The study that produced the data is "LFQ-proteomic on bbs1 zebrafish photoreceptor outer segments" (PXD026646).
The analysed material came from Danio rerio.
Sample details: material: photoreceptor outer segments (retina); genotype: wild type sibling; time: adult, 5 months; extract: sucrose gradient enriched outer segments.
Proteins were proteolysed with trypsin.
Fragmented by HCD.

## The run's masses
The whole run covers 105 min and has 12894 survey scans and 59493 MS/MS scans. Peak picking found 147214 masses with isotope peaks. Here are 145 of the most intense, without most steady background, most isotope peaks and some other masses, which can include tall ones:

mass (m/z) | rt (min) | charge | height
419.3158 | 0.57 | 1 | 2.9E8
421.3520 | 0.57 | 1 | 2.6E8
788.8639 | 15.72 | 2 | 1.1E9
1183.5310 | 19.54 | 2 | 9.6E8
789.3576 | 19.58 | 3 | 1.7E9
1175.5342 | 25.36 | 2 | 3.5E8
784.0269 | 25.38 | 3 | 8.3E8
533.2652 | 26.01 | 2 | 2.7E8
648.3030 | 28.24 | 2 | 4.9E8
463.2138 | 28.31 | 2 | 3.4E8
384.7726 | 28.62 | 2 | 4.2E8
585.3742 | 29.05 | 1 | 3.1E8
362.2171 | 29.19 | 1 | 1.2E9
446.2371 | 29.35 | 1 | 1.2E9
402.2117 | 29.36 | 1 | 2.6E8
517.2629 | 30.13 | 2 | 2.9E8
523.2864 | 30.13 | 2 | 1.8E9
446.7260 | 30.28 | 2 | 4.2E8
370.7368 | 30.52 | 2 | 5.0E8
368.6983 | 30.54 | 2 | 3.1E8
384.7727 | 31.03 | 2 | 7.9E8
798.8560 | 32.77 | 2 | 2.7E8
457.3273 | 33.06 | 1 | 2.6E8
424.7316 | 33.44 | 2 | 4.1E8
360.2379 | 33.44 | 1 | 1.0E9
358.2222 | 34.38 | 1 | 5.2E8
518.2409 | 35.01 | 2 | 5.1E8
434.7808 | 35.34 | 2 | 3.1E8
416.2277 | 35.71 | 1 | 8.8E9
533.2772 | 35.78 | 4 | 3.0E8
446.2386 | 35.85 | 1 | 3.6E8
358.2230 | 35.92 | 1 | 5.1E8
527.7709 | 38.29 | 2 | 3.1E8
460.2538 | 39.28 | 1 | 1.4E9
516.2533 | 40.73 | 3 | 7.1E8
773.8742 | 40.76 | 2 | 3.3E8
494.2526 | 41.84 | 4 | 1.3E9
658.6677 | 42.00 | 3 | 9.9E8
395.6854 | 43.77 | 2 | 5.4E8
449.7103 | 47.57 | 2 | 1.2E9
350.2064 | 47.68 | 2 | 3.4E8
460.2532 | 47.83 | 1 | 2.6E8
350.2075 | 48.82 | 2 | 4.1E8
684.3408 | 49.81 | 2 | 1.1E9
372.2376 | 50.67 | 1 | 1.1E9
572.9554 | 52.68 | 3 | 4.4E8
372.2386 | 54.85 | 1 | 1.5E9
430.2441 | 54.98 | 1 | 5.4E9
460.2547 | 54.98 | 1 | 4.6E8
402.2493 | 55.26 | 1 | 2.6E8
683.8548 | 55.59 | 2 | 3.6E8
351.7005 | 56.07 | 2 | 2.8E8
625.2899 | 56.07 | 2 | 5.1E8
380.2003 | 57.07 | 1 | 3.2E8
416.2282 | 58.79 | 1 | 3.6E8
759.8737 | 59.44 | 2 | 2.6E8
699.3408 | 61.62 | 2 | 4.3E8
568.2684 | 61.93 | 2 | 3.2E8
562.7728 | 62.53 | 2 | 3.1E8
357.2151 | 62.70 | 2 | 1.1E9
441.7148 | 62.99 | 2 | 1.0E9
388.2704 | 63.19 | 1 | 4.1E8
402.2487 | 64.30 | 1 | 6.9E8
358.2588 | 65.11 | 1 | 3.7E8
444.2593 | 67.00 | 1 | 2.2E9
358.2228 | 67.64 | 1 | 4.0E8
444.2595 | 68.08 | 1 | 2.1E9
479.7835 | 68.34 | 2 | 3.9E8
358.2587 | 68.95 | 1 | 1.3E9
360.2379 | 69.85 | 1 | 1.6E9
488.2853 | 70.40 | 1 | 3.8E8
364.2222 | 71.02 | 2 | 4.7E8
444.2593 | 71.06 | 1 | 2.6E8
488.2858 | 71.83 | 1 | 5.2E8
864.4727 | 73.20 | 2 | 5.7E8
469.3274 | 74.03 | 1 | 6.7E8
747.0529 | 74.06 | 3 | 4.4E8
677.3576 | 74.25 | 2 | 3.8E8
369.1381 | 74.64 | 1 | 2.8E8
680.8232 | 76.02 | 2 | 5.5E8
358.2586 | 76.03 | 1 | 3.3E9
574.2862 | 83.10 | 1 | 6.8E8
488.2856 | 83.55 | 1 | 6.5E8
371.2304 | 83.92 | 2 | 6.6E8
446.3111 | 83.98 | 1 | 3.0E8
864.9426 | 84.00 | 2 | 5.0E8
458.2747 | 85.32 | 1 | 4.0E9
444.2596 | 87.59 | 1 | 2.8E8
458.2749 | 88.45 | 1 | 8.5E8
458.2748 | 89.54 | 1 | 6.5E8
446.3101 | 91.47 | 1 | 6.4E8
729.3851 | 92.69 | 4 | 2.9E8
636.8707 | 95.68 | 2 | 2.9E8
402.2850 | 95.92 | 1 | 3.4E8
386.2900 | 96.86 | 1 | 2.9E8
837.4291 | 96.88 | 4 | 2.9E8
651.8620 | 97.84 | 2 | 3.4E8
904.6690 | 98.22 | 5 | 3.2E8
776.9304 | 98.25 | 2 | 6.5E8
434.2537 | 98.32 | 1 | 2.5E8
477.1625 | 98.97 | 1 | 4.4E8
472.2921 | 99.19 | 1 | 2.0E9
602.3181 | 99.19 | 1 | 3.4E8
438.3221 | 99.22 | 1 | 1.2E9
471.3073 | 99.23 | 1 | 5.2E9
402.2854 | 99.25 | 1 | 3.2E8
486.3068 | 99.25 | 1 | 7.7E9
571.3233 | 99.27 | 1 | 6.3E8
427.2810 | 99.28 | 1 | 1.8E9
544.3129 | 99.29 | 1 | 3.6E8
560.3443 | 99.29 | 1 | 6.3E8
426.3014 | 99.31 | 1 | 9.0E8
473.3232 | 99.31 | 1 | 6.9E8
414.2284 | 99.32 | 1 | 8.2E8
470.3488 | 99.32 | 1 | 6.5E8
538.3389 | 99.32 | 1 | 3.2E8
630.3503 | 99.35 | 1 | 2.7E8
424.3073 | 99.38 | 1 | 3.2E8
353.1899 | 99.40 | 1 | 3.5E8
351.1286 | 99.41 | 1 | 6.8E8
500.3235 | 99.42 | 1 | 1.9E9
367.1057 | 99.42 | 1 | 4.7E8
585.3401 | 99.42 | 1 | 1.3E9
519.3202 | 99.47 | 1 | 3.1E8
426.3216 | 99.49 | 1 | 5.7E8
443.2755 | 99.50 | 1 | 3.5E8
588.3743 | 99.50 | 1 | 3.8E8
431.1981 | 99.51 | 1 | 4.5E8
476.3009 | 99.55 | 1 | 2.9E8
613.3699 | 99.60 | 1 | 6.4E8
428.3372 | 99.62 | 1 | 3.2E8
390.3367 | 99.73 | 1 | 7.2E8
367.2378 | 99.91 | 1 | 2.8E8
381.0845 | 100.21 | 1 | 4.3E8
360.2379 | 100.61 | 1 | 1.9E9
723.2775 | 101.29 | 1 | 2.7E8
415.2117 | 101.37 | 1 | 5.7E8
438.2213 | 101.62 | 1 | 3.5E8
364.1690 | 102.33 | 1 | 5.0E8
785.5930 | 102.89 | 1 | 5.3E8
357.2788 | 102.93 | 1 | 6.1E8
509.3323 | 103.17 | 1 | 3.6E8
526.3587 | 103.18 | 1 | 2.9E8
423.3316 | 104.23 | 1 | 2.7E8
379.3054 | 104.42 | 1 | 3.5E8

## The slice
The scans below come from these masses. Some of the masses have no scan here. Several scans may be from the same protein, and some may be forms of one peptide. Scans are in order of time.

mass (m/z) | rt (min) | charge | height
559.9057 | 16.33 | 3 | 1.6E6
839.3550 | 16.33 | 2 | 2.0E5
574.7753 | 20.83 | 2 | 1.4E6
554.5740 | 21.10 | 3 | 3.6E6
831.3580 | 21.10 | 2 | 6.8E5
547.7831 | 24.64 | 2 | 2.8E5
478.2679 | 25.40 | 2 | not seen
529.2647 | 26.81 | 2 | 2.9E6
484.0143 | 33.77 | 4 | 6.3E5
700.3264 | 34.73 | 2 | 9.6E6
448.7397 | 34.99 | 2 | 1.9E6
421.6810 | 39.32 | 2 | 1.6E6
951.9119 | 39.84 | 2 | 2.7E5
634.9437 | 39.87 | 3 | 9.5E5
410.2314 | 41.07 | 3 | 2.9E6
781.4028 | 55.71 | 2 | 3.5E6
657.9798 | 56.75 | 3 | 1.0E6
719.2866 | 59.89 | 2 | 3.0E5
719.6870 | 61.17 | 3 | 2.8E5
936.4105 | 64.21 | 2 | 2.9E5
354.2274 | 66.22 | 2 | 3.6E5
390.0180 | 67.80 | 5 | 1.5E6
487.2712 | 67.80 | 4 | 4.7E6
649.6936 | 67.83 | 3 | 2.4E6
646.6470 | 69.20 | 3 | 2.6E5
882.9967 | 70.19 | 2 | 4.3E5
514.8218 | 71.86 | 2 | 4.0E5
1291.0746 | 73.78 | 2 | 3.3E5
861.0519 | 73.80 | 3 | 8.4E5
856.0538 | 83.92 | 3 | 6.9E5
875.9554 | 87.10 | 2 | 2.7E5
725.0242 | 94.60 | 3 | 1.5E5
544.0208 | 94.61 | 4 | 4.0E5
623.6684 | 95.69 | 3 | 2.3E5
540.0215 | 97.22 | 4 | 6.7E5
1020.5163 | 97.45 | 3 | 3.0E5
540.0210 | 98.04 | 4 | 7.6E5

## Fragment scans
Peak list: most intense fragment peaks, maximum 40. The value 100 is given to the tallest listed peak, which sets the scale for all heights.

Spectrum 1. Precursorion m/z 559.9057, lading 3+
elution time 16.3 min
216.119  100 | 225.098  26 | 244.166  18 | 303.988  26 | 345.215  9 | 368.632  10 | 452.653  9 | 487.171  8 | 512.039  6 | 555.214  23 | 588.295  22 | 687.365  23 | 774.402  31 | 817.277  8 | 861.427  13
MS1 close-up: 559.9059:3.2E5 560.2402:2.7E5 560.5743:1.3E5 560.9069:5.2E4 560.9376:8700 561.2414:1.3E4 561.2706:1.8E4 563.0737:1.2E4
Likeliest peptide: SHTDNM[Oxidation]DSSVDQTPK
Assignment confidence: 99%
Source protein: N-myc downstream-regulated 1a (ndrg1a, A5WW18)
Peak assignments: 774.402 y7; 225.098 b2; 687.365 y6; 555.214 b5; 588.295 y5; 244.166 y2; 861.427 y8; 345.215 y3; 452.653 b8^2; 817.277 b7; 487.171 b9-18^2

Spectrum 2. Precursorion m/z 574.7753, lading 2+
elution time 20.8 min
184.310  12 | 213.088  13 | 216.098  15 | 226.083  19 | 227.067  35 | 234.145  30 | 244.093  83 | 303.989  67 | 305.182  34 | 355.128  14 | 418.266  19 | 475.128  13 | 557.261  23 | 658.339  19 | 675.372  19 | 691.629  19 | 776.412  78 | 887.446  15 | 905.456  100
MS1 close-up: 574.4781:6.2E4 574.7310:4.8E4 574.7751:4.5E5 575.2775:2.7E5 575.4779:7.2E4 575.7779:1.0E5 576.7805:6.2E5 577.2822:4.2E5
Likeliest peptide: DQETQELASK
Assignment confidence: 99%
Source protein: a variant or close relative of Transcriptional regulator protein Pur-beta (purb, Q6PHK6)
Peak assignments: 905.456 y8; 244.093 b2; 776.412 y7; 227.067 b2-17; 305.182 y3; 234.145 y2; 675.372 y6; 418.266 y4; 658.339 y6-17; 226.083 b2-18; 887.446 y8-18; 216.098 a2; 355.128 b3-18

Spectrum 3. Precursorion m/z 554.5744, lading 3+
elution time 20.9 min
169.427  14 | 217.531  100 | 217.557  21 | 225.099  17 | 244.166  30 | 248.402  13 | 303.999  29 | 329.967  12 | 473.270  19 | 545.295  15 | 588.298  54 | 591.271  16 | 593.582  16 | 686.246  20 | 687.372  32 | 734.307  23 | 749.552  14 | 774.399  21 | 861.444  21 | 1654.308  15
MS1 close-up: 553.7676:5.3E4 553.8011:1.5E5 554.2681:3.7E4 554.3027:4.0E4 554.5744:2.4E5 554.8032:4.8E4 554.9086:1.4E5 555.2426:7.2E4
Compared with scan 1, this peptide measures about 15.99 Da lighter. Recurring here: scan 1's b2, y2, y5, y6, y7 and y8.
Likeliest peptide: SHTDNMDSSVDQTPK
Assignment confidence: 99%
Source protein: N-myc downstream-regulated 1a (ndrg1a, A5WW18)
Peak assignments: 588.298 y5; 687.372 y6; 244.166 y2; 861.444 y8; 774.399 y7; 686.246 b6; 473.270 y4; 225.099 b2

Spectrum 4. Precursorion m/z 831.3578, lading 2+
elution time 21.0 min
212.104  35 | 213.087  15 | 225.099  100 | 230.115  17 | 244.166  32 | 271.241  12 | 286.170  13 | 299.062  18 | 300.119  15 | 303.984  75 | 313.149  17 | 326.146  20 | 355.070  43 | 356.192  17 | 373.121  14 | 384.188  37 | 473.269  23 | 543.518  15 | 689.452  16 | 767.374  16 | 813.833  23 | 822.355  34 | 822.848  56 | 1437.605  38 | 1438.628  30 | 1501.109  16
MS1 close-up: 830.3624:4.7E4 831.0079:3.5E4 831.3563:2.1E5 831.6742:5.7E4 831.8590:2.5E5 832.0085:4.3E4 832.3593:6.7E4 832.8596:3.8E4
Same neutral mass as scan 3, at another charge and at about the same time. The peaks in common include that scan's b2, y2 and y4.
Likeliest peptide: SHTDNMDSSVDQTPK
Assignment confidence: 90%
Source protein: N-myc downstream-regulated 1a (ndrg1a, A5WW18)
Peak assignments: 225.099 b2; 822.848 precursor-17^2; 1437.605 y13; 212.104 internal-QT-18; 822.355 precursor-18^2; 244.166 y2; 473.269 y4; 326.146 b3; 230.115 internal-QT

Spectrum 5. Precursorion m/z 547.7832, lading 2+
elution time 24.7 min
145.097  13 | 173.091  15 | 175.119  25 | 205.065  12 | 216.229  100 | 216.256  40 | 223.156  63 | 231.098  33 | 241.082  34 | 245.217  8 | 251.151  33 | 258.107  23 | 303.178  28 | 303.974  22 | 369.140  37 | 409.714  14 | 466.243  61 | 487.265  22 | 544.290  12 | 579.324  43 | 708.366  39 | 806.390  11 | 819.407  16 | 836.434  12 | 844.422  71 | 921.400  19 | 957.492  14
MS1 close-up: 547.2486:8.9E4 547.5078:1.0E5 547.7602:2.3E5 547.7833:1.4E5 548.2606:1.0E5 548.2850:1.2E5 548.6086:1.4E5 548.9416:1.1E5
Likeliest peptide: HILEDSPAGR
Assignment confidence: 99%
Source protein: Multiple PDZ domain protein isoform X1 (mpdz, A0AC58G1X8)
Peak assignments: 844.422 y8; 223.156 a2; 251.151 b2; 303.178 y3; 175.119 y1; 487.265 y5; 957.492 y9

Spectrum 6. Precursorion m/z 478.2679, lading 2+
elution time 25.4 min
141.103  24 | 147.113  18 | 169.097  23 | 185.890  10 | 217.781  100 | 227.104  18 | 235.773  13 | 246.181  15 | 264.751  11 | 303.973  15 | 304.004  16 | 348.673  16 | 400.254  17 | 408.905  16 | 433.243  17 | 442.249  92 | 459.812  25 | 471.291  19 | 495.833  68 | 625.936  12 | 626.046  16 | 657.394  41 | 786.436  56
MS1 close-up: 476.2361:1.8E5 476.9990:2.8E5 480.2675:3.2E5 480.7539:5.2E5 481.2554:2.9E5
Likeliest peptide: APESVAGPVK picked at isotope +1
Assignment confidence: 99%
Source protein: Multiple PDZ domain protein isoform X1 (mpdz, A0AC58G1X8)
Peak assignments: 442.249 y9^2; 786.436 y8; 657.394 y7; 141.103 a2; 169.097 b2; 471.291 y5; 147.113 y1; 227.104 internal-PE; 400.254 y4; 433.243 y9-18^2; 246.181 y2

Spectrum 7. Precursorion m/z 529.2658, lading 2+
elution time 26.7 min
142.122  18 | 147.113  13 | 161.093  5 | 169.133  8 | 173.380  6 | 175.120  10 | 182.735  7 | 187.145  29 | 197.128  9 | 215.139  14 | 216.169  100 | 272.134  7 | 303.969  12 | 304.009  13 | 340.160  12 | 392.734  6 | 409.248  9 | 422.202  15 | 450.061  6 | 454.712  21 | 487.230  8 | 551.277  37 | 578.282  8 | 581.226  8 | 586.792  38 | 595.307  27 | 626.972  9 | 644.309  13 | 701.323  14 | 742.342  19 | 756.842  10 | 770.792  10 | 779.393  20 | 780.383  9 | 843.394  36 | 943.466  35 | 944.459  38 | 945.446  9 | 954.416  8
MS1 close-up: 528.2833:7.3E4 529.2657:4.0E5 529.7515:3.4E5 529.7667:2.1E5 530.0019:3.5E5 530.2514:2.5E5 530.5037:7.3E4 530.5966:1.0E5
Likeliest peptide: LTTM[Oxidation]GEVYK
Assignment confidence: 99%
Source protein: Rab GDP dissociation inhibitor (gdi1, A2AR68)
Peak assignments: 843.394 y7; 187.145 a2; 595.307 y5; 779.393 y7-64; 742.342 y6; 422.202 y7^2; 215.139 b2; 147.113 y1; 197.128 b2-18; 409.248 y3; 578.282 y5-17

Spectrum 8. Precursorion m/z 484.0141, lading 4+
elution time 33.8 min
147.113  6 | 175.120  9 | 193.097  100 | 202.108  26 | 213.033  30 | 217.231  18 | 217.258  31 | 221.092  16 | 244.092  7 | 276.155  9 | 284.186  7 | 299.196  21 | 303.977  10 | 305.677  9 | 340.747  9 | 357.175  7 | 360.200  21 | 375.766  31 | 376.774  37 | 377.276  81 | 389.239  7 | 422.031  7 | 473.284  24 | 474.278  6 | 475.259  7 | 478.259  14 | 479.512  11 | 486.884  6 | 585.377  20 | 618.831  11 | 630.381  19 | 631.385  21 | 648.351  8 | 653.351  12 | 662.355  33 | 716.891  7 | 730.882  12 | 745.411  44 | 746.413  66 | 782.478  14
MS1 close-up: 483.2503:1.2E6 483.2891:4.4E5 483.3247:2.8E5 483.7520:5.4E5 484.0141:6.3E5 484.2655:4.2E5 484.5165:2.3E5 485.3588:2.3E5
Likeliest peptide: RDLEIERPVAGSHINAR
Assignment confidence: 90%
Source protein: N-myc downstream-regulated 1a (ndrg1a, A5WW18)
Peak assignments: 662.355 b12^2; 473.284 y4; 360.200 y3; 730.882 b13^2; 653.351 b12-18^2; 618.831 b11^2; 479.512 precursor-18^4; 175.120 y1; 305.677 y5^2

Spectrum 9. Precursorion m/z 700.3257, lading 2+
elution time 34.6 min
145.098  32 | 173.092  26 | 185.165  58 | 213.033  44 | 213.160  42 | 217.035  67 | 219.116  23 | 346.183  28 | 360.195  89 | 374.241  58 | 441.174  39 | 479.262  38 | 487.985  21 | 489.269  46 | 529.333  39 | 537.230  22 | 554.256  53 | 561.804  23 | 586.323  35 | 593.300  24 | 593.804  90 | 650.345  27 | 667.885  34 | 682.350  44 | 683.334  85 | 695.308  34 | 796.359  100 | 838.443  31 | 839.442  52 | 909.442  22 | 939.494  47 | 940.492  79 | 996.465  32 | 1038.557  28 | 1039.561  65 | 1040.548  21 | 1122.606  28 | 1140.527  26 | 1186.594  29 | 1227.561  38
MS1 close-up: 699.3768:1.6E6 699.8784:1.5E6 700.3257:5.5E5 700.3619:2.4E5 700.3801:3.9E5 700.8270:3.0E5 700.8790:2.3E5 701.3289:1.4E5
Likeliest peptide: TASGSSITSFDGNR
Assignment confidence: 99%
Source protein: N-myc downstream-regulated 1a (ndrg1a, A5WW18)
Peak assignments: 796.359 y7; 1227.561 y12; 695.308 y6; 996.465 y9; 145.098 a2; 346.183 y3; 1140.527 y11; 173.092 b2; 909.442 y8

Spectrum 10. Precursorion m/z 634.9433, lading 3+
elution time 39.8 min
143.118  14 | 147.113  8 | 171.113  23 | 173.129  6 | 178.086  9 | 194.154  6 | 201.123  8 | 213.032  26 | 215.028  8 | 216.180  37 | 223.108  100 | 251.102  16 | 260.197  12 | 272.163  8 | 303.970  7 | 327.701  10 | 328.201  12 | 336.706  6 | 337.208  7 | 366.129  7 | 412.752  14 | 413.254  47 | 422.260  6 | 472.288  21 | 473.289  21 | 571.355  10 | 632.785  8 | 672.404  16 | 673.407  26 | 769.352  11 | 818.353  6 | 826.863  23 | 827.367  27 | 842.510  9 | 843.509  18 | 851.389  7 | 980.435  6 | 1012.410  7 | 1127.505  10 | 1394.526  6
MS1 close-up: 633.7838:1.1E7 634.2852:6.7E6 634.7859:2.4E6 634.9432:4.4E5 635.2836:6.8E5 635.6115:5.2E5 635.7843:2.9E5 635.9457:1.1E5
Likeliest peptide: SYDATTHFETTC[Carbamidomethyl]NDIK
Assignment confidence: 99%
Source protein: Rab GDP dissociation inhibitor (gdi1, A2AR68)
Peak assignments: 223.108 a2; 827.367 y14^2 13C; 826.863 y14^2; 251.102 b2; 260.197 y2; 769.352 y13^2; 1127.505 y9; 632.785 y10^2; 147.113 y1; 851.389 y7; 366.129 b3; 818.353 y14-17^2; 980.435 y8

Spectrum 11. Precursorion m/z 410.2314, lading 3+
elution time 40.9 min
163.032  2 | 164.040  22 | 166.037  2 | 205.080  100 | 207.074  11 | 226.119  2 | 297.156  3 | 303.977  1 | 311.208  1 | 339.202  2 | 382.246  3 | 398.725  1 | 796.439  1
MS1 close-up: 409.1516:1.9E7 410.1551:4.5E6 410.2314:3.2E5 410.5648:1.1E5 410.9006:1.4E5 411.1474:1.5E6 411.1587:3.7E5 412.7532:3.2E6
Likeliest peptide: YGVITNVHVAR
Assignment confidence: 60%
Source protein: Cold-inducible RNA-binding protein A (cirbpa, Q566W6), if the peptide is right
Peak assignments: 796.439 y7; 398.725 y7^2

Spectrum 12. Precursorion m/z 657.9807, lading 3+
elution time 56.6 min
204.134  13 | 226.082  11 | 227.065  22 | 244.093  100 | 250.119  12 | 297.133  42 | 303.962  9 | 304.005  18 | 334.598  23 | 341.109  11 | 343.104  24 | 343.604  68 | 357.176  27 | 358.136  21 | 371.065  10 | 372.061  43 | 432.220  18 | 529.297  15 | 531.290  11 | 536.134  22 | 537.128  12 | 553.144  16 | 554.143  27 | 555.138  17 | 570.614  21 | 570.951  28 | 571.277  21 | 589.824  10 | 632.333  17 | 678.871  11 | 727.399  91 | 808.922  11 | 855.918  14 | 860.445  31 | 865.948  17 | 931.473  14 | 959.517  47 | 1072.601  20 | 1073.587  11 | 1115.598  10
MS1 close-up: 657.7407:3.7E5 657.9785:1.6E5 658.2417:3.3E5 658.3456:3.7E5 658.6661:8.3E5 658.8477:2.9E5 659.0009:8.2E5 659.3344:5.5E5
Likeliest peptide: FDPYEHEAVFHAPVEGK
Assignment confidence: 60%
Source protein: GrpE protein homolog (grpel1, Q32PS5), if the peptide is right
Peak assignments: 570.951 y15^3 13C; 570.614 y15^3; 529.297 y5; 204.134 y2
Probably mixed in: DQIVDLTVGNNK, 2+, precursor 658.35. Ions: 244.093 b2; 357.176 b3; 432.220 y4; 531.290 y5; 571.277 b5; 632.333 y6; 860.445 y8; 959.517 y9; 1072.601 y10

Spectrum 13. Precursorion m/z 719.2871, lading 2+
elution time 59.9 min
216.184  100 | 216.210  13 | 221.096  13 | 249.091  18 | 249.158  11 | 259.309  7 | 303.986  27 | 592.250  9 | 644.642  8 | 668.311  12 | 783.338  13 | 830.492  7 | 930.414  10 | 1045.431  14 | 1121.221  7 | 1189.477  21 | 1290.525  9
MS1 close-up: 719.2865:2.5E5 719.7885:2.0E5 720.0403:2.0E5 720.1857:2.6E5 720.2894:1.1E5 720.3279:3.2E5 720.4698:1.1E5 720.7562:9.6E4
Likeliest peptide: M[Oxidation]TGSDFDFENMK
Assignment confidence: 99%
Source protein: Rab GDP dissociation inhibitor (gdi1, A2AR68)
Peak assignments: 1189.477 y10; 249.091 b2; 1045.431 y8; 221.096 a2; 783.338 y6; 668.311 y5; 930.414 y7; 1290.525 y11

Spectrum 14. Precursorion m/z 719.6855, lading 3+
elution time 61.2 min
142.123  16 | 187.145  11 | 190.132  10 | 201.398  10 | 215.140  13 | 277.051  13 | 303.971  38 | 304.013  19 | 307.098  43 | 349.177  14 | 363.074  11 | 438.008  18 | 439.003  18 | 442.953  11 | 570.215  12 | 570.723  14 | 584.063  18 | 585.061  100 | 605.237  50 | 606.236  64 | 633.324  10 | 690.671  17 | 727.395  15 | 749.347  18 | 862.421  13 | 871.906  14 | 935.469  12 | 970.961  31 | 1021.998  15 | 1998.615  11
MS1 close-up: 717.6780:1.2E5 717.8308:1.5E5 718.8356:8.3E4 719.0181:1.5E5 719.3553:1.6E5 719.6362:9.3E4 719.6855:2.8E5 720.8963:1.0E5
Likeliest peptide: LTAQEAINHEWISGNAASDK picked at isotope +2
Assignment confidence: 85%
Source protein: CaM kinase-like vesicle-associated protein (camkv, Q7SY49)
Peak assignments: 970.961 y18^2; 749.347 y8; 727.395 b7; 349.177 y3; 215.140 b2; 862.421 y9; 187.145 a2

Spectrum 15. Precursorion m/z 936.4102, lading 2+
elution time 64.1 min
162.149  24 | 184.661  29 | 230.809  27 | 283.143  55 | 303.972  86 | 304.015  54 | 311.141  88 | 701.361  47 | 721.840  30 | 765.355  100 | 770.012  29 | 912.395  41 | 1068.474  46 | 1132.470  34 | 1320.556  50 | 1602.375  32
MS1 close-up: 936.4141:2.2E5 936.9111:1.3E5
Likeliest peptide: YFIQGMGYM[Oxidation]PSASM[Oxidation]TR
Assignment confidence: 90%
Source protein: N-myc downstream-regulated 1a (ndrg1a, A5WW18)
Peak assignments: 765.355 y7; 311.141 b2; 283.143 a2; 1320.556 y12; 701.361 y7-64; 912.395 y8; 1132.470 y10

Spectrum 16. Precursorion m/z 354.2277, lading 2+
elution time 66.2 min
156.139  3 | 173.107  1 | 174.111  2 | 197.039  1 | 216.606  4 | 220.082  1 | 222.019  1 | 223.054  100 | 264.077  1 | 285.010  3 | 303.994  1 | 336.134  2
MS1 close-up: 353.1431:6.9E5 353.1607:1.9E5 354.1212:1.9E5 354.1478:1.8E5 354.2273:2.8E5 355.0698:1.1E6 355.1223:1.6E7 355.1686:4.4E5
Likeliest peptide: none found

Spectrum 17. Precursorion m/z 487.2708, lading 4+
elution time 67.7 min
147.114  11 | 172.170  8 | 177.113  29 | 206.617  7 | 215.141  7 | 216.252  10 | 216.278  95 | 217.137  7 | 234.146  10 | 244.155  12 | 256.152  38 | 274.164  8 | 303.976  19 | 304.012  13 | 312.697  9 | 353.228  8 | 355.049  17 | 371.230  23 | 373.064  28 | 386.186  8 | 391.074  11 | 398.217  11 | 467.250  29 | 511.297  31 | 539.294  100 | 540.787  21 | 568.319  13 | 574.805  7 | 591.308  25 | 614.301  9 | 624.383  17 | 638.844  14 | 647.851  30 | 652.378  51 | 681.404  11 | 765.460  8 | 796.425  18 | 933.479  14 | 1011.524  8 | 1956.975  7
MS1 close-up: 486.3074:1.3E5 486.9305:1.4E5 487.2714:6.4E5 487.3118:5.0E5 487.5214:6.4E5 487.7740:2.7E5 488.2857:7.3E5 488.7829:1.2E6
Likeliest peptide: ADRPVILTFHDIGLNHK
Assignment confidence: 99%
Source protein: N-myc downstream-regulated 1a (ndrg1a, A5WW18)
Peak assignments: 539.294 b5; 652.378 b6; 256.152 y4^2; 511.297 y4; 647.851 y11^2; 467.250 y8^2; 591.308 y10^2; 540.787 y9^2; 796.425 y7; 624.383 a6; 933.479 y8; 638.844 y11-18^2; 568.319 y5; 147.114 y1; 681.404 y6; 398.217 y3; 353.228 internal-RPV; 765.460 b7; 215.141 internal-LT

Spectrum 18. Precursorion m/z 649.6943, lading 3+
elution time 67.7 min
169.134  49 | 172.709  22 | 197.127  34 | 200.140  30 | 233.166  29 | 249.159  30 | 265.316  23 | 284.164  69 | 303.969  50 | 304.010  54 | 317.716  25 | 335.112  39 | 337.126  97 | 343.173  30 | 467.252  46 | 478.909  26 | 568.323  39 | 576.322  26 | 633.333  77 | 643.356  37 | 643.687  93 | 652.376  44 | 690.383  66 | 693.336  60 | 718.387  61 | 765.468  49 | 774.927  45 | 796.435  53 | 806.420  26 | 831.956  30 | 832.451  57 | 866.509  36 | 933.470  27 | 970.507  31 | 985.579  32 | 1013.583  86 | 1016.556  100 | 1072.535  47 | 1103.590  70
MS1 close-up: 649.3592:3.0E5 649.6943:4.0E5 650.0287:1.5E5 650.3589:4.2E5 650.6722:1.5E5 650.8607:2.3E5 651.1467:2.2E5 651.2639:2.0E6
Likeliest peptide: ADRPVILTFHDIGLNHK picked at isotope +1
Assignment confidence: 99%
Source protein: N-myc downstream-regulated 1a (ndrg1a, A5WW18)
Peak assignments: 643.687 precursor-17^3; 1013.583 b9; 633.333 b11^2; 718.387 b13^2; 832.451 b15^2 13C; 796.435 y7; 765.468 b7; 467.252 y8^2; 774.927 b14^2; 652.376 b6; 568.323 y5; 643.356 precursor-18^3; 866.509 b8; 343.173 b3; 831.956 b15^2

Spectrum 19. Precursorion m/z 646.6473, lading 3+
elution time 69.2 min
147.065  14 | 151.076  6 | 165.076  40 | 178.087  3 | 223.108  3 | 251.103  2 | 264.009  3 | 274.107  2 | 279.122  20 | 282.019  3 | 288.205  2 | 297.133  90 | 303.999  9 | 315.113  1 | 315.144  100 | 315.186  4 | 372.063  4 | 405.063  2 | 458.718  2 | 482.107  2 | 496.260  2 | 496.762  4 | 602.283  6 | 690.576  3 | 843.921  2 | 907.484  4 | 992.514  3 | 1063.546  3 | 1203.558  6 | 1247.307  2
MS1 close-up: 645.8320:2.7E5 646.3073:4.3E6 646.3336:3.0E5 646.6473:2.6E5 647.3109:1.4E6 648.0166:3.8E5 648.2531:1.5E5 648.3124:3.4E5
Likeliest peptide: YSGEALLPC[Carbamidomethyl]HFTGSEIR picked at isotope +1
Assignment confidence: 60%
Source protein: Mitochondrial-processing peptidase subunit beta (pmpcb, Q5EB15), if the peptide is right
Peak assignments: 1203.558 y10; 602.283 y10^2; 223.108 a2; 843.921 y15^2; 251.103 b2; 288.205 y2

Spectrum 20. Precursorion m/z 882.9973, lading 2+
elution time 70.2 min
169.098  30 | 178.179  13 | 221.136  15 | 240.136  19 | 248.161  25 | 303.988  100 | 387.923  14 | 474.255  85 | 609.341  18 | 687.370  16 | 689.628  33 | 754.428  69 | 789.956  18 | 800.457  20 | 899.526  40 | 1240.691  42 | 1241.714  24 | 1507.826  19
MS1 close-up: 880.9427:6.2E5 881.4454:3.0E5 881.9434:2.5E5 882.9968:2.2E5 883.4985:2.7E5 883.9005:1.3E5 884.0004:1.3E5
Likeliest peptide: VSAPAVNQVVLNVPETK
Assignment confidence: 99%
Source protein: Mitochondrial-processing peptidase subunit beta (pmpcb, Q5EB15)
Peak assignments: 474.255 y4; 754.428 y14^2; 1240.691 y11; 899.526 y8; 169.098 b2-18; 248.161 y2; 800.457 y7; 240.136 b3-18; 1507.826 y14; 609.341 internal-PAVNQV; 789.956 y15^2; 687.370 y6

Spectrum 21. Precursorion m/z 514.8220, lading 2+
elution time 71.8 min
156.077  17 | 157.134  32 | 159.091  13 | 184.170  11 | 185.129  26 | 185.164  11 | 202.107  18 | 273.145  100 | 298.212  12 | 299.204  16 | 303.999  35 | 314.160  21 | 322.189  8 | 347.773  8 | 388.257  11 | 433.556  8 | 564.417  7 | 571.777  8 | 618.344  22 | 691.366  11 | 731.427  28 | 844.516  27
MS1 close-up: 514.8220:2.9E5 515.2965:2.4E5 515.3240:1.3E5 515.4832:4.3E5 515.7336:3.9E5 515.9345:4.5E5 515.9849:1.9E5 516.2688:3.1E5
Likeliest peptide: ALILTEIGAK
Assignment confidence: 90%
Source protein: Inositol-1-monophosphatase (impa2, Q503S9)
Peak assignments: 157.134 a2; 731.427 y7; 844.516 y8; 185.129 b2; 618.344 y6; 298.212 b3; 388.257 y4

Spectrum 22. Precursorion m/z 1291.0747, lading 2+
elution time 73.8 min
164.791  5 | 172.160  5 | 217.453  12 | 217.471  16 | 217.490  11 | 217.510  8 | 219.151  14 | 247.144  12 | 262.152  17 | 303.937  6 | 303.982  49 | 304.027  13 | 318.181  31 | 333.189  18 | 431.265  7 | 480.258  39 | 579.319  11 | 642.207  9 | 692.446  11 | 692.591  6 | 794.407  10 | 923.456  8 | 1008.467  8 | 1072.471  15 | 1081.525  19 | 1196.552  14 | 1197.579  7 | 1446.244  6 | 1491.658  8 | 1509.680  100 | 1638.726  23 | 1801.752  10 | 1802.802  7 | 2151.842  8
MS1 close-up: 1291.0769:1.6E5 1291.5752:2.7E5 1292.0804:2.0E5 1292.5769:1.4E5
Likeliest peptide: FVAISDM[Oxidation]YEPTDDGTESQVFASR
Assignment confidence: 99%
Source protein: Rab GDP dissociation inhibitor (gdi1, A2AR68)
Peak assignments: 1509.680 y14; 480.258 y4; 318.181 b3; 1638.726 y15; 1081.525 y10; 333.189 y3; 262.152 y2; 1072.471 b9; 219.151 a2; 1196.552 y11; 247.144 b2; 579.319 y5; 794.407 y7; 1491.658 y14-18; 1008.467 b9-64; 923.456 y8; 431.265 b4

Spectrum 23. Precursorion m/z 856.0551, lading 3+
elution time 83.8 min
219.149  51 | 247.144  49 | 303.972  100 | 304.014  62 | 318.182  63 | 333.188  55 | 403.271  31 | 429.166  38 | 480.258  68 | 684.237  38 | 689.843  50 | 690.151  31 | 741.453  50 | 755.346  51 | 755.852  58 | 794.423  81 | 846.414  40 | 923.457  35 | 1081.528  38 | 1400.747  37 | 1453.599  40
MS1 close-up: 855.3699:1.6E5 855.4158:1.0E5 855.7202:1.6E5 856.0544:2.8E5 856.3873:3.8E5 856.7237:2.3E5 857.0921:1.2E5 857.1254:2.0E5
Likeliest peptide: FVAISDMYEPTDDGTESQVFASR picked at isotope +1
Assignment confidence: 90%
Source protein: Rab GDP dissociation inhibitor (gdi1, A2AR68)
Peak assignments: 794.423 y7; 480.258 y4; 318.182 b3; 755.852 y14^2 13C; 333.188 y3; 219.149 a2; 755.346 y14^2; 247.144 b2; 1081.528 y10; 923.457 y8

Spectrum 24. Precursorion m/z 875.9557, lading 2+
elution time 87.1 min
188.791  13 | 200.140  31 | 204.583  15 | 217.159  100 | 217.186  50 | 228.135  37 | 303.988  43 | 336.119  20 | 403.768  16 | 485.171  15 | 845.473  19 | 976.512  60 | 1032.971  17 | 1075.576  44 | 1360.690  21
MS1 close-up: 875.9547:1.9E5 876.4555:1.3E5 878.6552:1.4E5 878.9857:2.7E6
Likeliest peptide: NLYDGLVMTEVQIQK
Assignment confidence: 90%
Source protein: GrpE protein homolog (grpel1, Q32PS5)
Peak assignments: 976.512 y8; 1075.576 y9; 228.135 b2; 200.140 a2; 1360.690 y12; 336.119 internal-YDG; 845.473 y7

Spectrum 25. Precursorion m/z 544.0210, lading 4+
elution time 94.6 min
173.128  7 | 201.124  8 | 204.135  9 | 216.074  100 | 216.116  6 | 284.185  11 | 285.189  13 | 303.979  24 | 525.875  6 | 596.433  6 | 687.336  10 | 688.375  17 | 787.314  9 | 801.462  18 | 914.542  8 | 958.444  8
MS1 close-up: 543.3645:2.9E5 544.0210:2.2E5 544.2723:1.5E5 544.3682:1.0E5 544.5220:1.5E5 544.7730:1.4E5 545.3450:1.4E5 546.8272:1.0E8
Likeliest peptide: ISGWTHAM[Oxidation]PDM[Oxidation]IISHLFGK
Assignment confidence: 90%
Source protein: N-myc downstream-regulated 1a (ndrg1a, A5WW18)
Peak assignments: 801.462 y7; 688.375 y6; 687.336 y18^3; 204.135 y2; 914.542 y8; 201.124 b2; 958.444 y16^2; 173.128 a2

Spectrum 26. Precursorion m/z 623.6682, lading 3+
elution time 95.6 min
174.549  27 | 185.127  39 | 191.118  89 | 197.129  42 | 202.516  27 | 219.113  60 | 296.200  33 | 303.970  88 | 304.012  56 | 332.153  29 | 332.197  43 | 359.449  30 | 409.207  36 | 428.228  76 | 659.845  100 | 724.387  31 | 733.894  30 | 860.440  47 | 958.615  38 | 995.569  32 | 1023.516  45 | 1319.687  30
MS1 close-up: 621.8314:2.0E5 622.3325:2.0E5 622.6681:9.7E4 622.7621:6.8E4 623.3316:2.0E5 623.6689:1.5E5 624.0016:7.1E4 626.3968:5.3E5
Likeliest peptide: FALAFPVVYHTYNGIR picked at isotope +1
Assignment confidence: 90%
Source protein: Succinate dehydrogenase cytochrome b560 subunit, mitochondrial (sdhc, B0S5Q2)
Peak assignments: 659.845 y11^2; 191.118 a2; 219.113 b2; 860.440 y7; 332.197 b3; 197.129 internal-PV; 185.127 internal-AL; 296.200 internal-PVV; 724.387 y12-18^2

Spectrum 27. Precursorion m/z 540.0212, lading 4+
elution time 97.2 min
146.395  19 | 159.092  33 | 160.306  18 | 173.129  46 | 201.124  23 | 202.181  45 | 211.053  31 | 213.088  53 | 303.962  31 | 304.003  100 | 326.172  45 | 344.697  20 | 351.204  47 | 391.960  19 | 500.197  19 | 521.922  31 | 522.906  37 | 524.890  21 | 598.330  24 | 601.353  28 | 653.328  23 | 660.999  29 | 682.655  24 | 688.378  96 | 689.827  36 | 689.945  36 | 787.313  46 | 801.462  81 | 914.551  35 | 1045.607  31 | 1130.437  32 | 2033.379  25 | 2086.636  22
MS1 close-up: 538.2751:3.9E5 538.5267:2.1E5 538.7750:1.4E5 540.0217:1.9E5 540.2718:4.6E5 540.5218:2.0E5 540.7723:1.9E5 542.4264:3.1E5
Compared with scan 25, this peptide measures about 16.00 Da lighter. Shared peaks include scan 25's b2, y6, y7 and y8.
Likeliest peptide: ISGWTHAM[Oxidation]PDMIISHLFGK
Assignment confidence: 70%
Alternative assignments: ISGWTHAMPDM[Oxidation]IISHLFGK (15%)
The doubt is over which residue is modified.
Source protein: N-myc downstream-regulated 1a (ndrg1a, A5WW18)
Peak assignments (best match): 688.378 y6; 801.462 y7; 351.204 y3; 173.129 a2; 914.551 y8; 159.092 imm. W; 1045.607 y9; 601.353 y5; 201.124 b2; 344.697 y6^2

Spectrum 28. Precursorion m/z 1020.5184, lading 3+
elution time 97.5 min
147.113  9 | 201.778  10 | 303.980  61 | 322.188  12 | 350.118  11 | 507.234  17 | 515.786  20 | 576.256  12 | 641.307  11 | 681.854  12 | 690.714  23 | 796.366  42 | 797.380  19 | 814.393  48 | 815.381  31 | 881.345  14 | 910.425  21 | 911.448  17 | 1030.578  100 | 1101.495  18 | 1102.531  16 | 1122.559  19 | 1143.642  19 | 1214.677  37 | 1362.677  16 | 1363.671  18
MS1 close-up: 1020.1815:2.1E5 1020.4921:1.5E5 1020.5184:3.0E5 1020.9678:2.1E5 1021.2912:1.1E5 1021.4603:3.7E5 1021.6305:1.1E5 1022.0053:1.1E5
Likeliest peptide: GPGGFGAGGGVPGGGM[Oxidation]QSGQTIALPAQGLIEFR picked at isotope +2
Assignment confidence: 60%
Source protein: a variant or close relative of Transcriptional regulator protein Pur-beta (purb, Q6PHK6), if the peptide is right
Peak assignments: 1030.578 y9; 814.393 b11; 796.366 b11-18; 1214.677 y11; 515.786 y9^2; 1143.642 y10; 1122.559 y22^2; 911.448 b12; 322.188 y2

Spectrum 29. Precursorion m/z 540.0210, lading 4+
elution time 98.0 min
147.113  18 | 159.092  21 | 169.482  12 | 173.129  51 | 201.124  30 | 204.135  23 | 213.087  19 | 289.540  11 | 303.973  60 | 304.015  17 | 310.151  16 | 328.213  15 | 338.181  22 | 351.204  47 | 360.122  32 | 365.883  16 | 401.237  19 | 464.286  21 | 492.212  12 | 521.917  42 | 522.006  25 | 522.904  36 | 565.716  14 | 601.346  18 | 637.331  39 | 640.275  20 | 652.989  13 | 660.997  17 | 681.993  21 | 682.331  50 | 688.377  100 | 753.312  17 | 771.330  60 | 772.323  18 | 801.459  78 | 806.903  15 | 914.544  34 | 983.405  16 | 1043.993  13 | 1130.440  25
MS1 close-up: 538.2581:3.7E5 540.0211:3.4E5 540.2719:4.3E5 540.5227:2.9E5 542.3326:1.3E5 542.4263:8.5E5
Against scan 25, this peptide measures about 16.00 Da lighter. Recurring here: scan 25's b2, y2, y6, y7 and y8. Moved by the same mass, divided by the ion's charge: scan 25's y18^3 to 681.993.
Likeliest peptide: ISGWTHAMPDM[Oxidation]IISHLFGK
Assignment confidence: 95%
Source protein: N-myc downstream-regulated 1a (ndrg1a, A5WW18)
Peak assignments: 688.377 y6; 801.459 y7; 173.129 a2; 682.331 b6; 351.204 y3; 637.331 y11^2; 914.544 y8; 360.122 internal-PDM[Oxidation]; 201.124 b2; 204.135 y2; 338.181 internal-ISH; 159.092 imm. W; 681.993 y18^3; 464.286 y4; 213.087 internal-PD; 401.237 y7^2; 147.113 y1; 601.346 y5; 310.151 internal-THA; 806.903 y14^2; 652.989 y17^3

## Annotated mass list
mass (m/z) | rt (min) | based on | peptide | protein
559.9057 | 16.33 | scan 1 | SHTDNM[Oxidation]DSSVDQTPK | ndrg1a
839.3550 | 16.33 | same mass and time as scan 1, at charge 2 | SHTDNM[Oxidation]DSSVDQTPK | ndrg1a
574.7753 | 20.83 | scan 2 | DQETQELASK | a variant or close relative of purb
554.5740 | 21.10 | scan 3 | SHTDNMDSSVDQTPK | ndrg1a
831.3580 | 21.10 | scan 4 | SHTDNMDSSVDQTPK | ndrg1a
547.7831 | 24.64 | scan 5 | HILEDSPAGR | mpdz
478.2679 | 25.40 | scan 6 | APESVAGPVK picked at isotope +1 | mpdz
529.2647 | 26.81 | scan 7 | LTTM[Oxidation]GEVYK | gdi1
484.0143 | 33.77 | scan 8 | RDLEIERPVAGSHINAR | ndrg1a
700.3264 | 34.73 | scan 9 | TASGSSITSFDGNR | ndrg1a
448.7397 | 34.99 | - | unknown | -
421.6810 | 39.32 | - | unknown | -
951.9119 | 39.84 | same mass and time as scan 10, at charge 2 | SYDATTHFETTC[Carbamidomethyl]NDIK | gdi1
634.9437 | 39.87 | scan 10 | SYDATTHFETTC[Carbamidomethyl]NDIK | gdi1
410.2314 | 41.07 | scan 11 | YGVITNVHVAR (uncertain) | cirbpa, if the peptide is right
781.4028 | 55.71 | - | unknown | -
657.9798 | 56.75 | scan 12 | FDPYEHEAVFHAPVEGK (uncertain) | grpel1, if the peptide is right
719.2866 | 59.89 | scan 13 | M[Oxidation]TGSDFDFENMK | gdi1
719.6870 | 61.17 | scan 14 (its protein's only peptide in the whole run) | LTAQEAINHEWISGNAASDK picked at isotope +2 | camkv (rests on one peptide)
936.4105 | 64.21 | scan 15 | YFIQGMGYM[Oxidation]PSASM[Oxidation]TR | ndrg1a
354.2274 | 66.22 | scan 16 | unknown | -
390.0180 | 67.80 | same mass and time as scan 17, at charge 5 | ADRPVILTFHDIGLNHK | ndrg1a
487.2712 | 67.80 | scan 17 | ADRPVILTFHDIGLNHK | ndrg1a
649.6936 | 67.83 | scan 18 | ADRPVILTFHDIGLNHK picked at isotope +1 | ndrg1a
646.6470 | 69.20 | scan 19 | YSGEALLPC[Carbamidomethyl]HFTGSEIR picked at isotope +1 (uncertain) | pmpcb, if the peptide is right
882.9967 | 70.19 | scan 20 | VSAPAVNQVVLNVPETK | pmpcb
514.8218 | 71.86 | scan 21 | ALILTEIGAK | impa2
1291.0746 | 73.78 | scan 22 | FVAISDM[Oxidation]YEPTDDGTESQVFASR | gdi1
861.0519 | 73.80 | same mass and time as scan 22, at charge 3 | FVAISDM[Oxidation]YEPTDDGTESQVFASR | gdi1
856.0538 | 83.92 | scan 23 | FVAISDMYEPTDDGTESQVFASR picked at isotope +1 | gdi1
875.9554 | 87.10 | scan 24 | NLYDGLVMTEVQIQK | grpel1
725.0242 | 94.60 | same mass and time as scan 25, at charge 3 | ISGWTHAM[Oxidation]PDM[Oxidation]IISHLFGK | ndrg1a
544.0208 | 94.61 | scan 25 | ISGWTHAM[Oxidation]PDM[Oxidation]IISHLFGK | ndrg1a
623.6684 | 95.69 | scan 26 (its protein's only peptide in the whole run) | FALAFPVVYHTYNGIR picked at isotope +1 | sdhc (rests on one peptide)
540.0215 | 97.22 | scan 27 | ISGWTHAM[Oxidation]PDMIISHLFGK (site uncertain) | ndrg1a
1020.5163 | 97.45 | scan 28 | GPGGFGAGGGVPGGGM[Oxidation]QSGQTIALPAQGLIEFR picked at isotope +2 (uncertain) | a variant or close relative of purb, if the peptide is right
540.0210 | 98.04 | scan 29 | ISGWTHAMPDM[Oxidation]IISHLFGK | ndrg1a

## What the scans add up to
- Scans 1, 3, 4, 8, 9, 15, 17, 18, 25, 27 and 29: 6 peptides of N-myc downstream-regulated 1a (ndrg1a, A5WW18). These scans cover residues 38-54, 164-182, 219-235, 293-308, 314-327 and 359-373 of its 379 residues.
- Scans 5 and 6: 2 peptides of Multiple PDZ domain protein isoform X1 (mpdz, A0AC58G1X8). These scans cover residues 477-486 and 1048-1057 of its 1901 residues.
- Scans 7, 10, 13, 22 and 23: 4 peptides of Rab GDP dissociation inhibitor (gdi1, A2AR68). These scans cover residues 165-173, 380-418 and 424-435 of its 447 residues.